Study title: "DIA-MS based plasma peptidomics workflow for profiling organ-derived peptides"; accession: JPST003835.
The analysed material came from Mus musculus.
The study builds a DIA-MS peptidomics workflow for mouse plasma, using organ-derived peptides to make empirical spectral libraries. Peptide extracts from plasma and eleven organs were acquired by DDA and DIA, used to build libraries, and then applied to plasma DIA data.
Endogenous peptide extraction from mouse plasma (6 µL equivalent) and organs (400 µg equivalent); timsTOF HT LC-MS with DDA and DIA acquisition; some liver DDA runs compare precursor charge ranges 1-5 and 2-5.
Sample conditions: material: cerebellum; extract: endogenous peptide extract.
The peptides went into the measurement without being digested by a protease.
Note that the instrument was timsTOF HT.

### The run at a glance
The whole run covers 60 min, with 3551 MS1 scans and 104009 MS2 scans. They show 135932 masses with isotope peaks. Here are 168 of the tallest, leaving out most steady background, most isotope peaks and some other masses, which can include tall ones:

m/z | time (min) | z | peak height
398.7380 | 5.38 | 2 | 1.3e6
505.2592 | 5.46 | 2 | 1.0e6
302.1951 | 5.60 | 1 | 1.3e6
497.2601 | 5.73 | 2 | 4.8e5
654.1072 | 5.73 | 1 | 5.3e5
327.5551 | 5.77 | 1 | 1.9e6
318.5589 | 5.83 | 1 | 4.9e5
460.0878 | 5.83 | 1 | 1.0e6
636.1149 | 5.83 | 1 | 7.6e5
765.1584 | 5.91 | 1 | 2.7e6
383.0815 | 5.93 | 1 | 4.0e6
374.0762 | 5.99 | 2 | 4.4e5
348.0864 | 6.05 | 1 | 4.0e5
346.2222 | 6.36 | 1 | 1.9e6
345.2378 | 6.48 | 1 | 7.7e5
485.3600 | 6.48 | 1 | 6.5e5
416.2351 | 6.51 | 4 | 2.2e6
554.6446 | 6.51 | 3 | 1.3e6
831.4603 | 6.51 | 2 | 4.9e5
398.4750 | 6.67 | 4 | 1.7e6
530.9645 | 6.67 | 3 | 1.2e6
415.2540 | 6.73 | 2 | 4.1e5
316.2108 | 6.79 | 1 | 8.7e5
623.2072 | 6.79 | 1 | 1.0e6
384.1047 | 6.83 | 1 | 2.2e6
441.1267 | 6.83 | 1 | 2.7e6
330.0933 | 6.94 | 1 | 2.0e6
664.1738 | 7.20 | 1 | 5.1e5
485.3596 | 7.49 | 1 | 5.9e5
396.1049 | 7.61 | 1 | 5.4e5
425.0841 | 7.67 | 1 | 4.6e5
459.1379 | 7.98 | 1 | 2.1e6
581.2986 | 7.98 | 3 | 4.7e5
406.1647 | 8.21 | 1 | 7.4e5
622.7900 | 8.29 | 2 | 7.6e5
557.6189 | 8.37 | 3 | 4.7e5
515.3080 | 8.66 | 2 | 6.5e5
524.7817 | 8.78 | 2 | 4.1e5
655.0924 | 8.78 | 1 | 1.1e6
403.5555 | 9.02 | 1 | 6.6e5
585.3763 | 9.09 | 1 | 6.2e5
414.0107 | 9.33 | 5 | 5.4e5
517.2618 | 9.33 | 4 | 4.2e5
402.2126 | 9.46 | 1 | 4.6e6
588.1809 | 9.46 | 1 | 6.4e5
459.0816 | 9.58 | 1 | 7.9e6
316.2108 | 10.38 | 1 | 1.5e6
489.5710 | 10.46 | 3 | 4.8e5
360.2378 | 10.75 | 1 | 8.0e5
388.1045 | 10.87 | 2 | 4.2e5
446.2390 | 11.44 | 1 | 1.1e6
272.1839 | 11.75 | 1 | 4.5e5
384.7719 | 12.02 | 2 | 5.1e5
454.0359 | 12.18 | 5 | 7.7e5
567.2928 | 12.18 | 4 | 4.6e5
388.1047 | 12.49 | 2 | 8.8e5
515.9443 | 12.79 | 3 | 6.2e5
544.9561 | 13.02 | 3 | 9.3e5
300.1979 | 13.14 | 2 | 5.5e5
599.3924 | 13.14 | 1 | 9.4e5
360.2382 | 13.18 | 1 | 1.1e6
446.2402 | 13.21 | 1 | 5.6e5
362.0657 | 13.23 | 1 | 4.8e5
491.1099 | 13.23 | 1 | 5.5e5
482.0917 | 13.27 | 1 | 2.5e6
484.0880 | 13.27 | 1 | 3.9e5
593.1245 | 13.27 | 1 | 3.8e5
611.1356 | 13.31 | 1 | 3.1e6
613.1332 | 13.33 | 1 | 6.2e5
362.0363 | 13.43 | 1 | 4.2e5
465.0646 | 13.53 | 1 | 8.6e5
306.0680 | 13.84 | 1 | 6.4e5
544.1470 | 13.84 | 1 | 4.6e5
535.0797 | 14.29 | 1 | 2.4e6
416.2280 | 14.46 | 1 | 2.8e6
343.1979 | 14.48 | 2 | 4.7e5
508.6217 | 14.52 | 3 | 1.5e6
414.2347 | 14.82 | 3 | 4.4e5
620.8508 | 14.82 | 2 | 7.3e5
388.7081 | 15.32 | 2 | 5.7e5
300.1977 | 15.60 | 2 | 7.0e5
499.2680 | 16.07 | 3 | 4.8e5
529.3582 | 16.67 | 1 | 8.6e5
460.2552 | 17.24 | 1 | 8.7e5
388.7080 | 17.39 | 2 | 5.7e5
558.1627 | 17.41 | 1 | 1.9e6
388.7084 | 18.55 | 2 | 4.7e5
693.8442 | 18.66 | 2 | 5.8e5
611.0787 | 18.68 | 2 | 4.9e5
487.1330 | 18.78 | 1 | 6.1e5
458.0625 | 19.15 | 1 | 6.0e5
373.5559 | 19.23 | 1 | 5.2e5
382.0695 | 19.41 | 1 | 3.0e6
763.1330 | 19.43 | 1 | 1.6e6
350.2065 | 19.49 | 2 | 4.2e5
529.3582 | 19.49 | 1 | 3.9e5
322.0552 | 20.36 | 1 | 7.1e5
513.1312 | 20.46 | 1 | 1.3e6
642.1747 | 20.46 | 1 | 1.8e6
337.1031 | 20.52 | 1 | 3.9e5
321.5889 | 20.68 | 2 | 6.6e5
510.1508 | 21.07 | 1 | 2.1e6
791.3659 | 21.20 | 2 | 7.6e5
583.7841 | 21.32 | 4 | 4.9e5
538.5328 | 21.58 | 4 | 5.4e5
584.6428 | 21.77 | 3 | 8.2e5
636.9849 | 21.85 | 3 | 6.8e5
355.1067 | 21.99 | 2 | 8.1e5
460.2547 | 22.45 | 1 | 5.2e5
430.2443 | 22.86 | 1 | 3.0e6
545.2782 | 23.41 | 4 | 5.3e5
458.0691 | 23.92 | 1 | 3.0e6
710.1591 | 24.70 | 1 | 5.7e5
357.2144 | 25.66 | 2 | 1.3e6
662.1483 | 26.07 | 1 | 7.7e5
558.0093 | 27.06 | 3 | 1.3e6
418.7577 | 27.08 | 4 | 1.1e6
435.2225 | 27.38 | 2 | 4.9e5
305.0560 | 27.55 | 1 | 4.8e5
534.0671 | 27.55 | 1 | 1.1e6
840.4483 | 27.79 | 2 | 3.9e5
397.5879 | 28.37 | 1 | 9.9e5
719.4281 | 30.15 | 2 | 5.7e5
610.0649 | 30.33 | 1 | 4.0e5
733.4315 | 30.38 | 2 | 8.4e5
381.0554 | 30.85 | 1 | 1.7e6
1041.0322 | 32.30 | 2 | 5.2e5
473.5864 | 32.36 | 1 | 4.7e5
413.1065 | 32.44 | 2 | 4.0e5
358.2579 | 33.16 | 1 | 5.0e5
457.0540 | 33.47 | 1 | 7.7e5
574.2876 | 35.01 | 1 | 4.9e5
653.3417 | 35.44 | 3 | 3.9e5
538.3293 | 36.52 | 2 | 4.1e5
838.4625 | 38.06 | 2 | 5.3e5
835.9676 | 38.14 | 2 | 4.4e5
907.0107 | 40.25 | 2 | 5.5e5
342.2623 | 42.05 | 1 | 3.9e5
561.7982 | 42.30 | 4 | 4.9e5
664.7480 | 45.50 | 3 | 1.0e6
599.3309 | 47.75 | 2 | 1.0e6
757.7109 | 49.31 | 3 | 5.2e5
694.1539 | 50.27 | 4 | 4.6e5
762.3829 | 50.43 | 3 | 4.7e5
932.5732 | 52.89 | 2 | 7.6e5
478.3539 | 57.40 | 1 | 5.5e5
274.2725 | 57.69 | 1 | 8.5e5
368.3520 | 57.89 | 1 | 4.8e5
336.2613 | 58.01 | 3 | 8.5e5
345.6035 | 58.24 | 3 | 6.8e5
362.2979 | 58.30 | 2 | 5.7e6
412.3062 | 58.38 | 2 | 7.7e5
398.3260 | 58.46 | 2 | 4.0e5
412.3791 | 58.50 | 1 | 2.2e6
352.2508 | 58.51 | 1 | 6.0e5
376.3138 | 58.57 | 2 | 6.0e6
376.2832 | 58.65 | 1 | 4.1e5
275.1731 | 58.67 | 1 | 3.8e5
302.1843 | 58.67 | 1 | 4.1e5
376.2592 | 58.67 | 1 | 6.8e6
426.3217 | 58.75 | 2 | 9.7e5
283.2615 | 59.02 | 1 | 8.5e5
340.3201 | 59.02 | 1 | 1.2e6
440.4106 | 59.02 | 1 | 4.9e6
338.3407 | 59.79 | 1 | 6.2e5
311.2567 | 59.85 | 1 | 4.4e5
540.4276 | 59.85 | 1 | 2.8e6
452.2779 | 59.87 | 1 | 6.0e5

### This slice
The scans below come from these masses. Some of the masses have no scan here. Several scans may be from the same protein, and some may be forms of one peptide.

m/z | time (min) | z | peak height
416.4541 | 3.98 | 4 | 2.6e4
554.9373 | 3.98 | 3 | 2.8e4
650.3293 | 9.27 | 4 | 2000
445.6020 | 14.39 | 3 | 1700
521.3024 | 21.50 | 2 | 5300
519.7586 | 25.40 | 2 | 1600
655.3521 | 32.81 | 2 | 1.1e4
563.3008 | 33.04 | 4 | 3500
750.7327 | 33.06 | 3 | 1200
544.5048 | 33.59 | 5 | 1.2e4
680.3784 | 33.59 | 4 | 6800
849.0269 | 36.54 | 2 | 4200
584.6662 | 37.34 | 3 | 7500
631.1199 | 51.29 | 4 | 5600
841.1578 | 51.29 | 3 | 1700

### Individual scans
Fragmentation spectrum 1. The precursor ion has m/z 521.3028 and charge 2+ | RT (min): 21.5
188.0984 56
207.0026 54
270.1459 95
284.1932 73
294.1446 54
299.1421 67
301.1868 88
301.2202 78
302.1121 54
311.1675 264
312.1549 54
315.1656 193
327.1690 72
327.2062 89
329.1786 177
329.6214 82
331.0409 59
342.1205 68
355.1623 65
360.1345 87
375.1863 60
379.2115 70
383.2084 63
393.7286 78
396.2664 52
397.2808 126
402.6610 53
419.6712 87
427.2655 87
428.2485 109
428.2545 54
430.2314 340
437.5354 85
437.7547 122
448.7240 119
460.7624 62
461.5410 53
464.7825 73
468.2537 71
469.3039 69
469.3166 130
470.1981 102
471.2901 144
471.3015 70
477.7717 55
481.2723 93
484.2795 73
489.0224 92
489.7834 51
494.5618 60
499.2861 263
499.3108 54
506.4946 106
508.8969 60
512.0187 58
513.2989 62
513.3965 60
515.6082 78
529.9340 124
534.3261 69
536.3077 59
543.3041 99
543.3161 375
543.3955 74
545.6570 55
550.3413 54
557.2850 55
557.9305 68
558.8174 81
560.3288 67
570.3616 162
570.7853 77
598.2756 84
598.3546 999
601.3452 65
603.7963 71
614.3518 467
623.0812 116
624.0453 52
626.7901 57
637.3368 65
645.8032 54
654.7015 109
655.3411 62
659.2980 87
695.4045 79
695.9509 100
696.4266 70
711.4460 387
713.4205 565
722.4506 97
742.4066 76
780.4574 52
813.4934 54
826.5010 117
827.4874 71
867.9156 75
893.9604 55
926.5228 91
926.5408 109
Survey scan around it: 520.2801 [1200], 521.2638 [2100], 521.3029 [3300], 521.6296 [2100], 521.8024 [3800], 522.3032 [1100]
ID: NTLVALKGEP
Match confidence: firm
From: Sorting nexin-32 (Snx32, Q80ZJ7)
Labelled peaks:
301.1868	a3
311.1675	b3-H2O
312.1549	b3-NH3
315.1656	internal KGE
329.1786	b3
397.2808	internal LVAL
428.2485	b4
430.2314	y4
471.2901	a5
481.2723	b5-H2O
499.2861	b5
543.3161	y5
614.3518	y6
695.4045	y7-H2O
713.4205	y7
722.4506	b7-H2O
780.4574	b8-NH3
826.5010	y8
926.5228	b9

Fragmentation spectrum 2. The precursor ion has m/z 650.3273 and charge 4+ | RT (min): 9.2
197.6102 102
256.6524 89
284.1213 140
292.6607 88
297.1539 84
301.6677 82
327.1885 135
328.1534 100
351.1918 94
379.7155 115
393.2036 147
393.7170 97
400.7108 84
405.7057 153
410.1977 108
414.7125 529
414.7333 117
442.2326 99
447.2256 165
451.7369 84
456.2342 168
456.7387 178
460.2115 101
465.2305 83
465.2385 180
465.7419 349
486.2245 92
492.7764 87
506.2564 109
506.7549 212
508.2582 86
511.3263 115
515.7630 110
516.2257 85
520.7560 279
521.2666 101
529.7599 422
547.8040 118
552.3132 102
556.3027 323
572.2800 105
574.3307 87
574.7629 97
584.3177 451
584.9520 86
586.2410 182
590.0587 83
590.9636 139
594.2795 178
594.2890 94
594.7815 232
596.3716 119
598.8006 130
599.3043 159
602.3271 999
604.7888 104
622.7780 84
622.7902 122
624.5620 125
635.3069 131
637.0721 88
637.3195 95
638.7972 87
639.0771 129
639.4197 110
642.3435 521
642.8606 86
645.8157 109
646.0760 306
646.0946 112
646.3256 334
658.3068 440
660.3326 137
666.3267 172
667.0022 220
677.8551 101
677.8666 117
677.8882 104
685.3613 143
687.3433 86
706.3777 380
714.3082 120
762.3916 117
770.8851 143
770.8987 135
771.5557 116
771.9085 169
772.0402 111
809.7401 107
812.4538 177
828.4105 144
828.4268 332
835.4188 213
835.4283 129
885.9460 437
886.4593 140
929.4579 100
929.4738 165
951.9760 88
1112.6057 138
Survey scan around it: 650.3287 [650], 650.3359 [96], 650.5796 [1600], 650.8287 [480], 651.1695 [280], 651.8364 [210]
ID: RKESTPETEEGAPTTSEEKKPIPG
Match confidence: good
From: Small muscular protein (Smpx, Q9DC77)
Labelled peaks:
292.6607	b5-H2O++
301.6677	b5++
328.1534	internal TPE
405.7057	b7-H2O++
414.7125	b7++
456.2342	b8-H2O++
456.7387	b8-H2O++ 13C
465.2385	b8++
492.7764	y9++
511.3263	y5
520.7560	b9-H2O++
529.7599	b9++
574.3307	a5
584.3177	b5-H2O
586.2410	internal PETEE
590.9636	y17+++
594.2795	b10++
594.7815	b10++ 13C
602.3271	b5
622.7902	b11++
639.4197	y6
642.3435	y12++
645.8157	parent-H2O++++
646.0760	parent-NH3++++
646.3256	parent-NH3++++ 13C
658.3068	b12++
666.3267	y19+++
677.8666	y13++
706.3777	y14++
762.3916	y15-NH3++
770.8987	y15++
772.0402	y22+++
828.4268	b7
835.4188	y16++
885.9460	y17++
929.4738	b8

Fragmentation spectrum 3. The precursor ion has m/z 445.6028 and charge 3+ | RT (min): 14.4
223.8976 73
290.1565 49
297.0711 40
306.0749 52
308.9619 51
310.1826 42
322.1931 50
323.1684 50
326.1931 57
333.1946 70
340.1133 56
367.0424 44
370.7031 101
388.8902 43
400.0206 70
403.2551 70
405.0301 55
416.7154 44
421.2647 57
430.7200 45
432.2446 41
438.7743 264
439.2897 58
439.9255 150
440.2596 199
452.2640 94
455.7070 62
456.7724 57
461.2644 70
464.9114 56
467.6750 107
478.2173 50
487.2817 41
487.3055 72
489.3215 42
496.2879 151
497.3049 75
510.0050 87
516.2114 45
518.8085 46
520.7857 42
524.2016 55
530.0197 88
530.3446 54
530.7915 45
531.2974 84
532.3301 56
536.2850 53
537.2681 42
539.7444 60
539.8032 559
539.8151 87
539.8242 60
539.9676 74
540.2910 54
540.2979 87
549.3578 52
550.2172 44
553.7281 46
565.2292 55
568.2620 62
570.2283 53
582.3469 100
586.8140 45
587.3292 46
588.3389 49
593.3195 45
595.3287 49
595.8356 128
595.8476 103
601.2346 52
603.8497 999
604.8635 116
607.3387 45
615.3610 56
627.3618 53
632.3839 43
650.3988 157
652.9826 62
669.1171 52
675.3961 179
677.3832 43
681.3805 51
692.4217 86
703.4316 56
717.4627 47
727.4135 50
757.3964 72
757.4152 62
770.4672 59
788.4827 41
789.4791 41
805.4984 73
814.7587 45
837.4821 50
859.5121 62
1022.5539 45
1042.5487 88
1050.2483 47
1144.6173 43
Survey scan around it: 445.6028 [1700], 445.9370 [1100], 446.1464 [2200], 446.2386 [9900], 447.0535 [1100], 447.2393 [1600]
ID: KKSDALTLRFR
Match confidence: firm
From: V-type proton ATPase subunit D (Atp6v1d, P57746)
Labelled peaks:
403.2551	y6++
438.7743	y7++
439.9255	parent-NH3+++
440.2596	parent-NH3+++ 13C
461.2644	y3-NH3
487.2817	y8-H2O++
496.2879	y8++
539.8032	y9++
603.8497	y10++
675.3961	y5-NH3
692.4217	y5
788.4827	y6-NH3
789.4791	y6-NH3 13C
805.4984	y6
859.5121	y7-NH3

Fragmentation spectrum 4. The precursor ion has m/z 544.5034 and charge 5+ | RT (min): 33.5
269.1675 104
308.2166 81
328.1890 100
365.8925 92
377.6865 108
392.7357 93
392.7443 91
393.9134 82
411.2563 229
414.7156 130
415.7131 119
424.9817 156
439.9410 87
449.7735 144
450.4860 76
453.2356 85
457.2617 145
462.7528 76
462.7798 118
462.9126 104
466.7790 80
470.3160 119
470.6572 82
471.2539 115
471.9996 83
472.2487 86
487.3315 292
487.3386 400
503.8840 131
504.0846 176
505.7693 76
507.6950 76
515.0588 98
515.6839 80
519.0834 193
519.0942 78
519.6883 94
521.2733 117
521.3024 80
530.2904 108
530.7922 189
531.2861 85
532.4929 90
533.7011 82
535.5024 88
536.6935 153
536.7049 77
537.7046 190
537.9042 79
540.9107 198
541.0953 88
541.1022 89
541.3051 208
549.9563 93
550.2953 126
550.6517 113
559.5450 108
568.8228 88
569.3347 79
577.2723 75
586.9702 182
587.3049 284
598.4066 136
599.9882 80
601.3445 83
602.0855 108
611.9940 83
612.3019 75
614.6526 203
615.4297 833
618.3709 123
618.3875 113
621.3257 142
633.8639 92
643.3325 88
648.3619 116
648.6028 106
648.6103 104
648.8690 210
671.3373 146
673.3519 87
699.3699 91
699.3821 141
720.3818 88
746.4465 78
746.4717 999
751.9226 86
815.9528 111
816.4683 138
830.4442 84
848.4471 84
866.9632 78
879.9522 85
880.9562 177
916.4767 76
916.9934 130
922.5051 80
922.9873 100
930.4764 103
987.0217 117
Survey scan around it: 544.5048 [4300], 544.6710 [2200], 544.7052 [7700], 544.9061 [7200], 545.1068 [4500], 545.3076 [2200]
ID: (+42.01)-SGKDRIEIFPSRMAQTIMKARLK
Match confidence: good
From: V-type proton ATPase subunit D (Atp6v1d, P57746)
Labelled peaks:
308.2166	y5++
414.7156	b7++
470.3160	y4-NH3
471.2539	b8++
487.3386	y4
540.9107	parent-H2O^5
541.0953	parent-NH3^5
586.9702	b15+++
587.3049	b15+++ 13C
598.4066	y5-NH3
615.4297	y5
699.3821	b6
746.4717	y6
815.9528	y14++
879.9522	b15++
930.4764	b16++
987.0217	b17++

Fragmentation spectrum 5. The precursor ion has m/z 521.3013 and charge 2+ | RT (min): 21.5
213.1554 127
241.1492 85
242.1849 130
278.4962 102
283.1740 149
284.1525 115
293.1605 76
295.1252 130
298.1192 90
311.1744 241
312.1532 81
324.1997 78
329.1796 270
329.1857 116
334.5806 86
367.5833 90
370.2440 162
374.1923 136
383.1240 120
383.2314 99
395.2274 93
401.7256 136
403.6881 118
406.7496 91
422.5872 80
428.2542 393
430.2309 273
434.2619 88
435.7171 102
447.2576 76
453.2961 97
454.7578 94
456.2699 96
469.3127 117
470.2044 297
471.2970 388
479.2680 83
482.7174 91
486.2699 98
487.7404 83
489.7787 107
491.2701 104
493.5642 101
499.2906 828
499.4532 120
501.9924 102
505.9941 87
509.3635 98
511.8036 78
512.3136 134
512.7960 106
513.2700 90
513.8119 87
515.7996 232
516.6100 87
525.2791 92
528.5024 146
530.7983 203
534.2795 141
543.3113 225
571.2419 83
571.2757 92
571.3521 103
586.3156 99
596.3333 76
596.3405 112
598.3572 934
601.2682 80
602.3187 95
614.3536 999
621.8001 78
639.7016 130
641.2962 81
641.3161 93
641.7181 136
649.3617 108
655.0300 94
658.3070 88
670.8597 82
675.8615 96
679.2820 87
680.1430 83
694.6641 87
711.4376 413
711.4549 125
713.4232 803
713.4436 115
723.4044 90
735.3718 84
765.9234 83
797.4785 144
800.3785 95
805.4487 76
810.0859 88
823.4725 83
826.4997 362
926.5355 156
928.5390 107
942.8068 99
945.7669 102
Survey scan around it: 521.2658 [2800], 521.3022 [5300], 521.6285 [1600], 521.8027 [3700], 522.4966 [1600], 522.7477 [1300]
The same precursor as scan 1 and at about the same time. Recurring here: scan 1's b4, b5, b9, y4, y5, y6, y7 and y8.
ID: NTLVALKGEP
Match confidence: firm
From: Sorting nexin-32 (Snx32, Q80ZJ7)
Labelled peaks:
311.1744	b3-H2O
312.1532	b3-NH3
329.1796	b3
370.2440	internal ALKG
428.2542	b4
430.2309	y4
454.7578	b9-H2O++
471.2970	a5
499.2906	b5
512.7960	parent-NH3++
543.3113	y5
596.3405	y6-H2O
614.3536	y6
713.4232	y7
797.4785	b8
826.4997	y8
926.5355	b9

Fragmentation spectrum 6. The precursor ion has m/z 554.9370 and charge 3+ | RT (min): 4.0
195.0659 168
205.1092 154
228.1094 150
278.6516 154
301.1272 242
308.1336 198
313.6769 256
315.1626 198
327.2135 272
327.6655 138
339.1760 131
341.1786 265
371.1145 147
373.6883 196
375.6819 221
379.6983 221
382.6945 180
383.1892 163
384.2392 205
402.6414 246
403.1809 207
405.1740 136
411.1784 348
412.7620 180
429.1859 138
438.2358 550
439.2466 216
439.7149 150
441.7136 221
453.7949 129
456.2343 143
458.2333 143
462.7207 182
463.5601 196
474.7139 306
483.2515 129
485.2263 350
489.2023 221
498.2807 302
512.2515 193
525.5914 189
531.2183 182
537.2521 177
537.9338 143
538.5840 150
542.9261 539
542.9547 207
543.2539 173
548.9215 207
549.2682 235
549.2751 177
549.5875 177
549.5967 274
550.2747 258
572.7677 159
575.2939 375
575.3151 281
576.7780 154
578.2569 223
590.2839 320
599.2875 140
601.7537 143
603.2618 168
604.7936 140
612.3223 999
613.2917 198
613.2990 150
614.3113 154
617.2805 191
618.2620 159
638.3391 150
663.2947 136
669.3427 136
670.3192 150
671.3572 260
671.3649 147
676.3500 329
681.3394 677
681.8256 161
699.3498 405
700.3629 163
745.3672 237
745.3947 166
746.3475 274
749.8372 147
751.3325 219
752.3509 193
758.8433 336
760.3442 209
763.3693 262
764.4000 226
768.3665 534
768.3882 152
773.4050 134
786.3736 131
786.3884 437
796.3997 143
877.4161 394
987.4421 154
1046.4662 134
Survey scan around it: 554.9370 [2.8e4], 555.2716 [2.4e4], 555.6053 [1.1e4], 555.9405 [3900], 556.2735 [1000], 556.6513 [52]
ID: AVRGGGGGSSNSTHYQK
Match confidence: firm
From: Kinesin heavy chain isoform 5C (Kif5c, P28738)
Labelled peaks:
327.2135	b3
341.1786	b9-H2O++
384.2392	b4
429.1859	internal HYQ
438.2358	y3
441.7136	b11-H2O++
485.2263	b12-H2O++
498.2807	b6
549.2682	parent-NH3+++
575.2939	y4
603.2618	y12-NH3++
612.3223	b8
613.2917	b14++
671.3572	a9
676.3500	y5
681.3394	b9-H2O
699.3498	b9
745.3672	y6-H2O
746.3475	y6-NH3
749.8372	b16-H2O++
758.8433	b16++
763.3693	y6
768.3665	b10-H2O
786.3884	b10
877.4161	y7
987.4421	b12

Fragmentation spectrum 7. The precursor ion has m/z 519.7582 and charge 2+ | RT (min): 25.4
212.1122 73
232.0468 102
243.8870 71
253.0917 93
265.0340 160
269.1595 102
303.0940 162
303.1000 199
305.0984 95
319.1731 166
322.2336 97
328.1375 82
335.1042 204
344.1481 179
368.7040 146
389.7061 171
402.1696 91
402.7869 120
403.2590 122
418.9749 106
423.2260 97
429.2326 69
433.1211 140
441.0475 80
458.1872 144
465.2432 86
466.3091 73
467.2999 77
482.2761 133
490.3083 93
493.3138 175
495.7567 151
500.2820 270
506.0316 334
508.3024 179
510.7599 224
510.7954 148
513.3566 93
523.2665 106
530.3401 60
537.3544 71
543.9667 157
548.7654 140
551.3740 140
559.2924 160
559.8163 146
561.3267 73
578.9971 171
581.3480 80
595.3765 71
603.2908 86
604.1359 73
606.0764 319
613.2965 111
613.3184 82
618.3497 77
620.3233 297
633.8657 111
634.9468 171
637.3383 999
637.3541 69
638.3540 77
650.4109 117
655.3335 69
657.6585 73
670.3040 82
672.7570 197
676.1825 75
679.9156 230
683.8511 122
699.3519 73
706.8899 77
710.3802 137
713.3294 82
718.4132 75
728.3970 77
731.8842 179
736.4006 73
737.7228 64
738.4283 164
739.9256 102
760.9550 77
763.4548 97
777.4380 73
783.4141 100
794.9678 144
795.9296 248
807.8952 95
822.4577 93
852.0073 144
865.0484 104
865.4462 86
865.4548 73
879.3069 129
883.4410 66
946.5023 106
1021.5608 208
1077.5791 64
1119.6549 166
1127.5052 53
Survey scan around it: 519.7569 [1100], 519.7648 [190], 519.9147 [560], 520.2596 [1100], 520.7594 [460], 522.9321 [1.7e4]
ID: (+42.01)-MEVPRLDH
Match confidence: firm
From: Phytanoyl-CoA hydroxylase-interacting protein-like (Phyhipl, Q8BGT8)
Labelled peaks:
253.0917	y2-H2O
303.1000	b2
319.1731	y5++
368.7040	y6++
402.1696	b3
466.3091	internal VPRL
510.7599	parent-H2O++
523.2665	y4-NH3
620.3233	y5-NH3
637.3383	y5
655.3335	b5
718.4132	y6-H2O
736.4006	y6
865.4548	y7
883.4410	b7

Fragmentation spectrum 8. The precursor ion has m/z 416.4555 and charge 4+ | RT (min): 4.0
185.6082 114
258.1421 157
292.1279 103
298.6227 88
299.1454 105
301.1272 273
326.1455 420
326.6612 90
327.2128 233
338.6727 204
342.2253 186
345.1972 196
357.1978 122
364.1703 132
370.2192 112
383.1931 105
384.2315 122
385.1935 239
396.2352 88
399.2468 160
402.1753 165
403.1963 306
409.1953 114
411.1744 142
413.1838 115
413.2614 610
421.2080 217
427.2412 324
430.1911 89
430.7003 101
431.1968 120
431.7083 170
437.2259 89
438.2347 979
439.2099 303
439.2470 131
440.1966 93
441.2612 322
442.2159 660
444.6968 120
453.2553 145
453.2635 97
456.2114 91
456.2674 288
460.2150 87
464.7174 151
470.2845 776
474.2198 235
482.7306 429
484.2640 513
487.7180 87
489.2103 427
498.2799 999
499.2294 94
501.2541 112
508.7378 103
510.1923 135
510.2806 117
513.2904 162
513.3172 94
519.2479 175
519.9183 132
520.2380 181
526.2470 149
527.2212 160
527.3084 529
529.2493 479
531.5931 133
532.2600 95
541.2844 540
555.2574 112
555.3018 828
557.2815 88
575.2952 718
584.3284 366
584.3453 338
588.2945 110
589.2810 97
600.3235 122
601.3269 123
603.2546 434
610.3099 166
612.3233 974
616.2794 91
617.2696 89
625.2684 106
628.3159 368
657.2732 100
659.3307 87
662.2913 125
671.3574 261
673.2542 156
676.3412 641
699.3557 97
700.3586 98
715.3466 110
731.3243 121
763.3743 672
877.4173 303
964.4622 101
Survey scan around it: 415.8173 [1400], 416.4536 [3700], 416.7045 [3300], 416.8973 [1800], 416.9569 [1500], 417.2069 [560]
The same neutral mass as scan 6, at another charge and at about the same time. The peaks in common include scan 6's b6, b8, b9, y3, y4, y5, y6 and y7.
ID: AVRGGGGGSSNSTHYQK
Match confidence: firm
From: Kinesin heavy chain isoform 5C (Kif5c, P28738)
Labelled peaks:
258.1421	y2-NH3
326.1455	internal STH
327.2128	b3
338.6727	y5++
370.2192	internal VRGG
384.2315	b4
402.1753	internal THY
409.1953	b14+++
413.2614	a5
421.2080	y3-NH3
430.7003	y7-NH3++
438.2347	y3
439.2099	y7++
441.2612	b5
470.2845	a6
474.2198	y8-NH3++
482.7306	y8++
489.2103	internal STHY
498.2799	b6
526.2470	y9++
527.3084	a7
555.3018	b7
557.2815	y4-H2O
575.2952	y4
584.3284	a8
603.2546	y12-NH3++
612.3233	b8
671.3574	a9
676.3412	y5
699.3557	b9
763.3743	y6
877.4173	y7
964.4622	y8

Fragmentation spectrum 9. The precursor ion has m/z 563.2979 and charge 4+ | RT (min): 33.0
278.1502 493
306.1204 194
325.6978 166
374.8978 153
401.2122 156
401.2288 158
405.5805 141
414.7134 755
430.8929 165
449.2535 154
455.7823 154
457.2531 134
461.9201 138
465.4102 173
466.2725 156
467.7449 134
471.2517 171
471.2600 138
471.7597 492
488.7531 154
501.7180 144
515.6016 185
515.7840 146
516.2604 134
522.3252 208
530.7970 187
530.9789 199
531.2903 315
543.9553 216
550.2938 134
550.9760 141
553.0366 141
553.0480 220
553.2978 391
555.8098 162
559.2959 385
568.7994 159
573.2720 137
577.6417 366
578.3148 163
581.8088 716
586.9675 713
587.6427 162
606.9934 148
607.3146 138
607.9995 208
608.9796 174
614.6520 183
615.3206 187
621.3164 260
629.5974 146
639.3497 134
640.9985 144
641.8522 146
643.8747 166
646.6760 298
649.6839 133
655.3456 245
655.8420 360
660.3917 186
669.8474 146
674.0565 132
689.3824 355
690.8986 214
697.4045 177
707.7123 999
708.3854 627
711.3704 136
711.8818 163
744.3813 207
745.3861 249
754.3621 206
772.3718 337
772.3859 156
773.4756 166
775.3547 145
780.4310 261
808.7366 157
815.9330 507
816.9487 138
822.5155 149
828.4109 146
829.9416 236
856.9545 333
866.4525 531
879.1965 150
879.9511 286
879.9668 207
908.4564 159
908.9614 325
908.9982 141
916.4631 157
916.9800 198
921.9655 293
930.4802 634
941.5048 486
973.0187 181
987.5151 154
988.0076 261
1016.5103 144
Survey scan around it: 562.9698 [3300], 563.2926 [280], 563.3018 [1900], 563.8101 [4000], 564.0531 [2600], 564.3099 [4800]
Compared with scan 4, the neutral mass is about 468.32 Da lighter. Shared peaks include scan 4's b7++, b8++, b15++, b15+++ and b16++. Shifted by that mass: that scan's y6 to 278.1502 (y2 here).
ID: (+42.01)-SGKDRIEIFPSRMAQTIMK
Match confidence: good
From: V-type proton ATPase subunit D (Atp6v1d, P57746)
Labelled peaks:
278.1502	y2
414.7134	b7++
457.2531	internal GKDR
471.2600	b8++
581.8088	y10++
586.9675	b15+++
655.3456	y11++
655.8420	y11++ 13C
707.7123	y18+++
711.8818	y12++
815.9330	b14++
828.4109	b7
879.9511	b15++
921.9655	b16-NH3++
930.4802	b16++
941.5048	b8

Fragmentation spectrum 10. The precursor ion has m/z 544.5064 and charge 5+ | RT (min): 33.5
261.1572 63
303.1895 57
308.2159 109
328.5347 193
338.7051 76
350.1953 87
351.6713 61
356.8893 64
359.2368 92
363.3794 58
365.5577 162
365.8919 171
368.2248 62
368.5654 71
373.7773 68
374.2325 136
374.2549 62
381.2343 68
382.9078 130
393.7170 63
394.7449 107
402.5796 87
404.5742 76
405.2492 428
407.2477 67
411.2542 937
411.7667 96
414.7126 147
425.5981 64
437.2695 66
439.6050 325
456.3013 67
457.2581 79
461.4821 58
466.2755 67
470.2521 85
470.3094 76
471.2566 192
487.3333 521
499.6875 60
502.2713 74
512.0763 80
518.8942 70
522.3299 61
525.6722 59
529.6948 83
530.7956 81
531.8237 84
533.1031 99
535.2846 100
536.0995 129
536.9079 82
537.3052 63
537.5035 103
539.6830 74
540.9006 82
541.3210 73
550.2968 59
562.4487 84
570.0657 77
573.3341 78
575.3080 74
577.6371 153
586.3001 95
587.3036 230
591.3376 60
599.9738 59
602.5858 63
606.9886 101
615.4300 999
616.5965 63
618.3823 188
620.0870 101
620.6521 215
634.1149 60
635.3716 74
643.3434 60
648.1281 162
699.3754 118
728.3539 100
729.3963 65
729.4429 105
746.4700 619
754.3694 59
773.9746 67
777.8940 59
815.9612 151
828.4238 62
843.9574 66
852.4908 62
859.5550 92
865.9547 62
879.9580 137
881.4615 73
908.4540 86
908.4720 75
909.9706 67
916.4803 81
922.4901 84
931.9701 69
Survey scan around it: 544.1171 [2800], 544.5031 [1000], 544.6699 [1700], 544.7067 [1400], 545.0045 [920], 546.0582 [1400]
The same precursor as scan 4 and at about the same time. Shared peaks include scan 4's b7++, b8++, b15++, y4, y5, y5++, y6 and y14++.
ID: (+42.01)-SGKDRIEIFPSRMAQTIMKARLK
Match confidence: good
From: V-type proton ATPase subunit D (Atp6v1d, P57746)
Labelled peaks:
308.2159	y5++
350.1953	b6++
414.7126	b7++
470.3094	y4-NH3
471.2566	b8++
487.3333	y4
540.9006	parent-H2O^5
586.3001	b5
615.4300	y5
620.6521	b16+++
699.3754	b6
729.4429	y6-NH3
746.4700	y6
815.9612	y14++
828.4238	b7
859.5550	y7
879.9580	b15++

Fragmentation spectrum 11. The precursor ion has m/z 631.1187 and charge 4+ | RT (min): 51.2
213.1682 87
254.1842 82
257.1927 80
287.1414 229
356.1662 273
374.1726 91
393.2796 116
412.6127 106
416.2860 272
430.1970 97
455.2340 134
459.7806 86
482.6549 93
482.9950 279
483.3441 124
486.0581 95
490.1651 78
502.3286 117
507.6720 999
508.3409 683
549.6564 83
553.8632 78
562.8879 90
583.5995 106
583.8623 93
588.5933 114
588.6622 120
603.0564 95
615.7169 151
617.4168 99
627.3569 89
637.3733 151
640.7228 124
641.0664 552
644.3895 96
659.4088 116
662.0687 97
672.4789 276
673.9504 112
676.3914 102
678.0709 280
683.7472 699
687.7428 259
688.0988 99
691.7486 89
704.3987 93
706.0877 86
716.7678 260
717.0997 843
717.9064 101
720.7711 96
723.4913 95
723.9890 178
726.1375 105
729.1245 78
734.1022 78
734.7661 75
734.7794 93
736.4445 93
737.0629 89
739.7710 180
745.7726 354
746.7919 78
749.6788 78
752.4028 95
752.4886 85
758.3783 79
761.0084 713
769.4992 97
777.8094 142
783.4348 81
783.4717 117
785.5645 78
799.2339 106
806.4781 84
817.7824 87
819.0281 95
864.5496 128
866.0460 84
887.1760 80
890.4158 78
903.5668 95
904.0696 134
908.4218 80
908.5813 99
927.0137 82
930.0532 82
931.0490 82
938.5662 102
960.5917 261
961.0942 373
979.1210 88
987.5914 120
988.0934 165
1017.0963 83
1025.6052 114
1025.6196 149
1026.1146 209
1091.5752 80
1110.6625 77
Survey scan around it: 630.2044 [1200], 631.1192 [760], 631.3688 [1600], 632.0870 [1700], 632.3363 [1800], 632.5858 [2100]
ID: (+42.01)-MLSVENGLDPRAAIQVIKKKLVG
Match confidence: good
From: Pleckstrin homology domain-containing family M member 1 (Plekhm1, Q7TSI1)
Labelled peaks:
287.1414	b2
356.1662	b3-H2O
374.1726	b3
393.2796	y7++
416.2860	y4
455.2340	b4-H2O
507.6720	y14+++
637.3733	internal PRAAIQ
640.7228	y18+++
672.4789	y6
683.7472	y19+++
716.7678	y20+++
745.7726	y21+++
752.4886	y14-NH3++
761.0084	y14++
783.4717	y22+++
785.5645	y7
866.0460	y16-H2O++
903.5668	y17++
904.0696	y17++ 13C
960.5917	y18++
961.0942	y18++ 13C

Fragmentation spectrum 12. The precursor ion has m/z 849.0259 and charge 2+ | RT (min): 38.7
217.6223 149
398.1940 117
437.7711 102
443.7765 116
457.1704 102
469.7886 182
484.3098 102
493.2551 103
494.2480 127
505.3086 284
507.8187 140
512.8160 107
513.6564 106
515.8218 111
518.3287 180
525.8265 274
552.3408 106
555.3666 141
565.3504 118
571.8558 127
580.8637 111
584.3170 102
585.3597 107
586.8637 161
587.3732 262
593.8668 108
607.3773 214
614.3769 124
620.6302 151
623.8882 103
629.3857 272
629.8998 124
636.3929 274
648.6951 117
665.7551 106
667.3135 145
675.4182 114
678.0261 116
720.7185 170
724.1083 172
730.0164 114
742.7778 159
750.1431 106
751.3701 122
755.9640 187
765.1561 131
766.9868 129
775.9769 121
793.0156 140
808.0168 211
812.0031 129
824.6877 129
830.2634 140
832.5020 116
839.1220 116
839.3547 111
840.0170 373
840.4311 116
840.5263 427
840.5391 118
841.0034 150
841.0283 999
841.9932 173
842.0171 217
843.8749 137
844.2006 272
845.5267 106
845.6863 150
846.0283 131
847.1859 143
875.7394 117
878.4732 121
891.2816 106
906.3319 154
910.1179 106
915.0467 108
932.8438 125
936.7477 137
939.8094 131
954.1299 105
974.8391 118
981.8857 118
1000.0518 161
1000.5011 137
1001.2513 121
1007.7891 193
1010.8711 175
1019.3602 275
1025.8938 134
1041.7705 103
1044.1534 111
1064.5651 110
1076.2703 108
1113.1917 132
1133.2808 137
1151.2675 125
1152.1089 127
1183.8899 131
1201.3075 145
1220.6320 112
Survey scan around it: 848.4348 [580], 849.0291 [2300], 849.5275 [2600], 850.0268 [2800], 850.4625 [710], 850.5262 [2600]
ID: unknown

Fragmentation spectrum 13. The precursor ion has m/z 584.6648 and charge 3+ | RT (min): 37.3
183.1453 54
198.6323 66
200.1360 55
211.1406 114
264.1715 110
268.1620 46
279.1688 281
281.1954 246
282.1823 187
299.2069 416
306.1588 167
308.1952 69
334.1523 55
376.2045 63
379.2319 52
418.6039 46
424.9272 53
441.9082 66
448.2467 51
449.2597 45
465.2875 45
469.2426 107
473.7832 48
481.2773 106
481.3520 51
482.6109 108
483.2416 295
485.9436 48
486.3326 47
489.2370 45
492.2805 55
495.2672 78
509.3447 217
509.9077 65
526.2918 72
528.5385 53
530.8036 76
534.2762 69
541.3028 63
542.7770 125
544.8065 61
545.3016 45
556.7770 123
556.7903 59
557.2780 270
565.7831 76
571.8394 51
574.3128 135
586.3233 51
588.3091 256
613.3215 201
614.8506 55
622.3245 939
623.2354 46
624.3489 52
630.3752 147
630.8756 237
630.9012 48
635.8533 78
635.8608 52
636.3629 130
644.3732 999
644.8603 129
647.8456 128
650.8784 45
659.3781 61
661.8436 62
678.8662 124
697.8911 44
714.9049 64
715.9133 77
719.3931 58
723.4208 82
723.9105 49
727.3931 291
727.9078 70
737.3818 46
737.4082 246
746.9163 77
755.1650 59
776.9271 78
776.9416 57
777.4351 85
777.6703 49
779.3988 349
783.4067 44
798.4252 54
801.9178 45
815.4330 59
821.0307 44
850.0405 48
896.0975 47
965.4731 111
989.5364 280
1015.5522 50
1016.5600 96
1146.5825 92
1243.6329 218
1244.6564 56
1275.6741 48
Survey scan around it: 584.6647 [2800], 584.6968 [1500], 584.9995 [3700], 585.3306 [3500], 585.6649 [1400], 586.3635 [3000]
ID: KAVPLPMTVRGHWFL
Match confidence: firm
From: Phytanoyl-CoA hydroxylase-interacting protein-like (Phyhipl, Q8BGT8) (or a close relative)
Labelled peaks:
198.6323	b4++
200.1360	b2
279.1688	y2
281.1954	b3-H2O
282.1823	b3-NH3
299.2069	b3
306.1588	internal WF-CO
308.1952	internal PLP
334.1523	internal WF
379.2319	b4-NH3
481.3520	a5
509.3447	b5
613.3215	y10-H2O++
622.3245	y10++
635.8608	b12-NH3++
644.3732	b12++
678.8662	y11++
727.3931	y12++
737.4082	b13++
776.9271	y13++
777.4351	y13++ 13C
815.4330	y6
1015.5522	y8
1146.5825	y9
1243.6329	y10

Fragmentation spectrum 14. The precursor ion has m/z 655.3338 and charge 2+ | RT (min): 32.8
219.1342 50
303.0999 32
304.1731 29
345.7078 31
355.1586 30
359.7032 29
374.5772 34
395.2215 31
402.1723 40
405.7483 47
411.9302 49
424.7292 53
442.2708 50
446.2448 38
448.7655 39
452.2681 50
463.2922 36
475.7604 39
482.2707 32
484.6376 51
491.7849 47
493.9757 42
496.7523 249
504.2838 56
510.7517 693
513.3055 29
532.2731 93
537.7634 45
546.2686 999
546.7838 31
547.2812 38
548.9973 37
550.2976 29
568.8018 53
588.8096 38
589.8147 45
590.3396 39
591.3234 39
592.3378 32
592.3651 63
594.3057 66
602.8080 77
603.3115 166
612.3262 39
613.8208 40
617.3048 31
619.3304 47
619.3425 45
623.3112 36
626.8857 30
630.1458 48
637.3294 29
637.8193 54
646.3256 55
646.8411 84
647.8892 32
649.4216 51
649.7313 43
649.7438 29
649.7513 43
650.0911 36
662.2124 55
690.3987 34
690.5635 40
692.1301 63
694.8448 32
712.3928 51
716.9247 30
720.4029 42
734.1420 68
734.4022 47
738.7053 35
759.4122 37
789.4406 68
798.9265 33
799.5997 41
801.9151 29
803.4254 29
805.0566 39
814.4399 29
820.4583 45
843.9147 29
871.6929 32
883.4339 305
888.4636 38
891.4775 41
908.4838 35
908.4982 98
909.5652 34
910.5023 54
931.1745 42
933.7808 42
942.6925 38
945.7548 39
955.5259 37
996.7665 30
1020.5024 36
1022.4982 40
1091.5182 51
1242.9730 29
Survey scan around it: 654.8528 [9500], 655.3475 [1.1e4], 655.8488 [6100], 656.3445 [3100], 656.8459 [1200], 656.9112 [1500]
Against scan 7, the neutral mass is about 271.15 Da heavier. The peaks in common include that scan's b2, b3 and b7. Moved by the same mass, divided by the ion's charge: that scan's y5 to 908.4982 (y8 here), y6++ to 504.2838 (y9++ here).
ID: (+42.01)-MEVPRLDHALS
Match confidence: firm
From: Phytanoyl-CoA hydroxylase-interacting protein-like (Phyhipl, Q8BGT8)
Labelled peaks:
219.1342	y2
303.0999	b2
402.1723	b3
446.2448	y8-NH3++
482.2707	internal EVPR
504.2838	y9++
510.7517	b8++
537.7634	b9-NH3++
546.2686	b9++
568.8018	y10++
594.3057	b10-NH3++
602.8080	b10++
619.3304	internal PRLDH
637.3294	y6-H2O
646.3256	parent-H2O++
883.4339	b7
891.4775	y8-NH3
908.4982	y8
1020.5024	b8
1091.5182	b9

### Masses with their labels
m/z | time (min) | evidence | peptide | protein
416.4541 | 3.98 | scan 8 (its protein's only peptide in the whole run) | AVRGGGGGSSNSTHYQK | Kif5c (rests on one peptide)
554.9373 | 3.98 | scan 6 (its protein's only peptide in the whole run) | AVRGGGGGSSNSTHYQK | Kif5c (rests on one peptide)
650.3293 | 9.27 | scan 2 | RKESTPETEEGAPTTSEEKKPIPG | Smpx
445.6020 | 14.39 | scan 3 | KKSDALTLRFR | Atp6v1d
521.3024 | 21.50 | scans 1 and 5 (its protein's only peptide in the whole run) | NTLVALKGEP | Snx32 (rests on one peptide)
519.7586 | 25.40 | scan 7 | (+42.01)-MEVPRLDH | Phyhipl
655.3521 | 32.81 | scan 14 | (+42.01)-MEVPRLDHALS | Phyhipl
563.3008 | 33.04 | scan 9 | (+42.01)-SGKDRIEIFPSRMAQTIMK | Atp6v1d
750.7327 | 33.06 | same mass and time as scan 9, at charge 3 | (+42.01)-SGKDRIEIFPSRMAQTIMK | Atp6v1d
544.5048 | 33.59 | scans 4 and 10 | (+42.01)-SGKDRIEIFPSRMAQTIMKARLK | Atp6v1d
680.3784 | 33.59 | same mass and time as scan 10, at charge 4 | (+42.01)-SGKDRIEIFPSRMAQTIMKARLK | Atp6v1d
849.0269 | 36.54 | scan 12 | unlabelled | -
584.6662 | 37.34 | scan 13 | KAVPLPMTVRGHWFL | Phyhipl (or a close relative)
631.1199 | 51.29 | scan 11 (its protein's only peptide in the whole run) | (+42.01)-MLSVENGLDPRAAIQVIKKKLVG | Plekhm1 (rests on one peptide)
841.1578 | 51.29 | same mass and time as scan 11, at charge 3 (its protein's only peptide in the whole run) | (+42.01)-MLSVENGLDPRAAIQVIKKKLVG | Plekhm1 (rests on one peptide)

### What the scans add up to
- Scans 3, 4, 9 and 10: 3 peptides of V-type proton ATPase subunit D (Atp6v1d, P57746). These scans cover residues 2-24 and 35-45 of its 247 residues.
- Scans 7, 13 and 14: 3 peptides of Phytanoyl-CoA hydroxylase-interacting protein-like (Phyhipl, Q8BGT8). These scans cover residues 1-11 and 109-123 of its 375 residues. 1 of the peptides could also come from a close relative.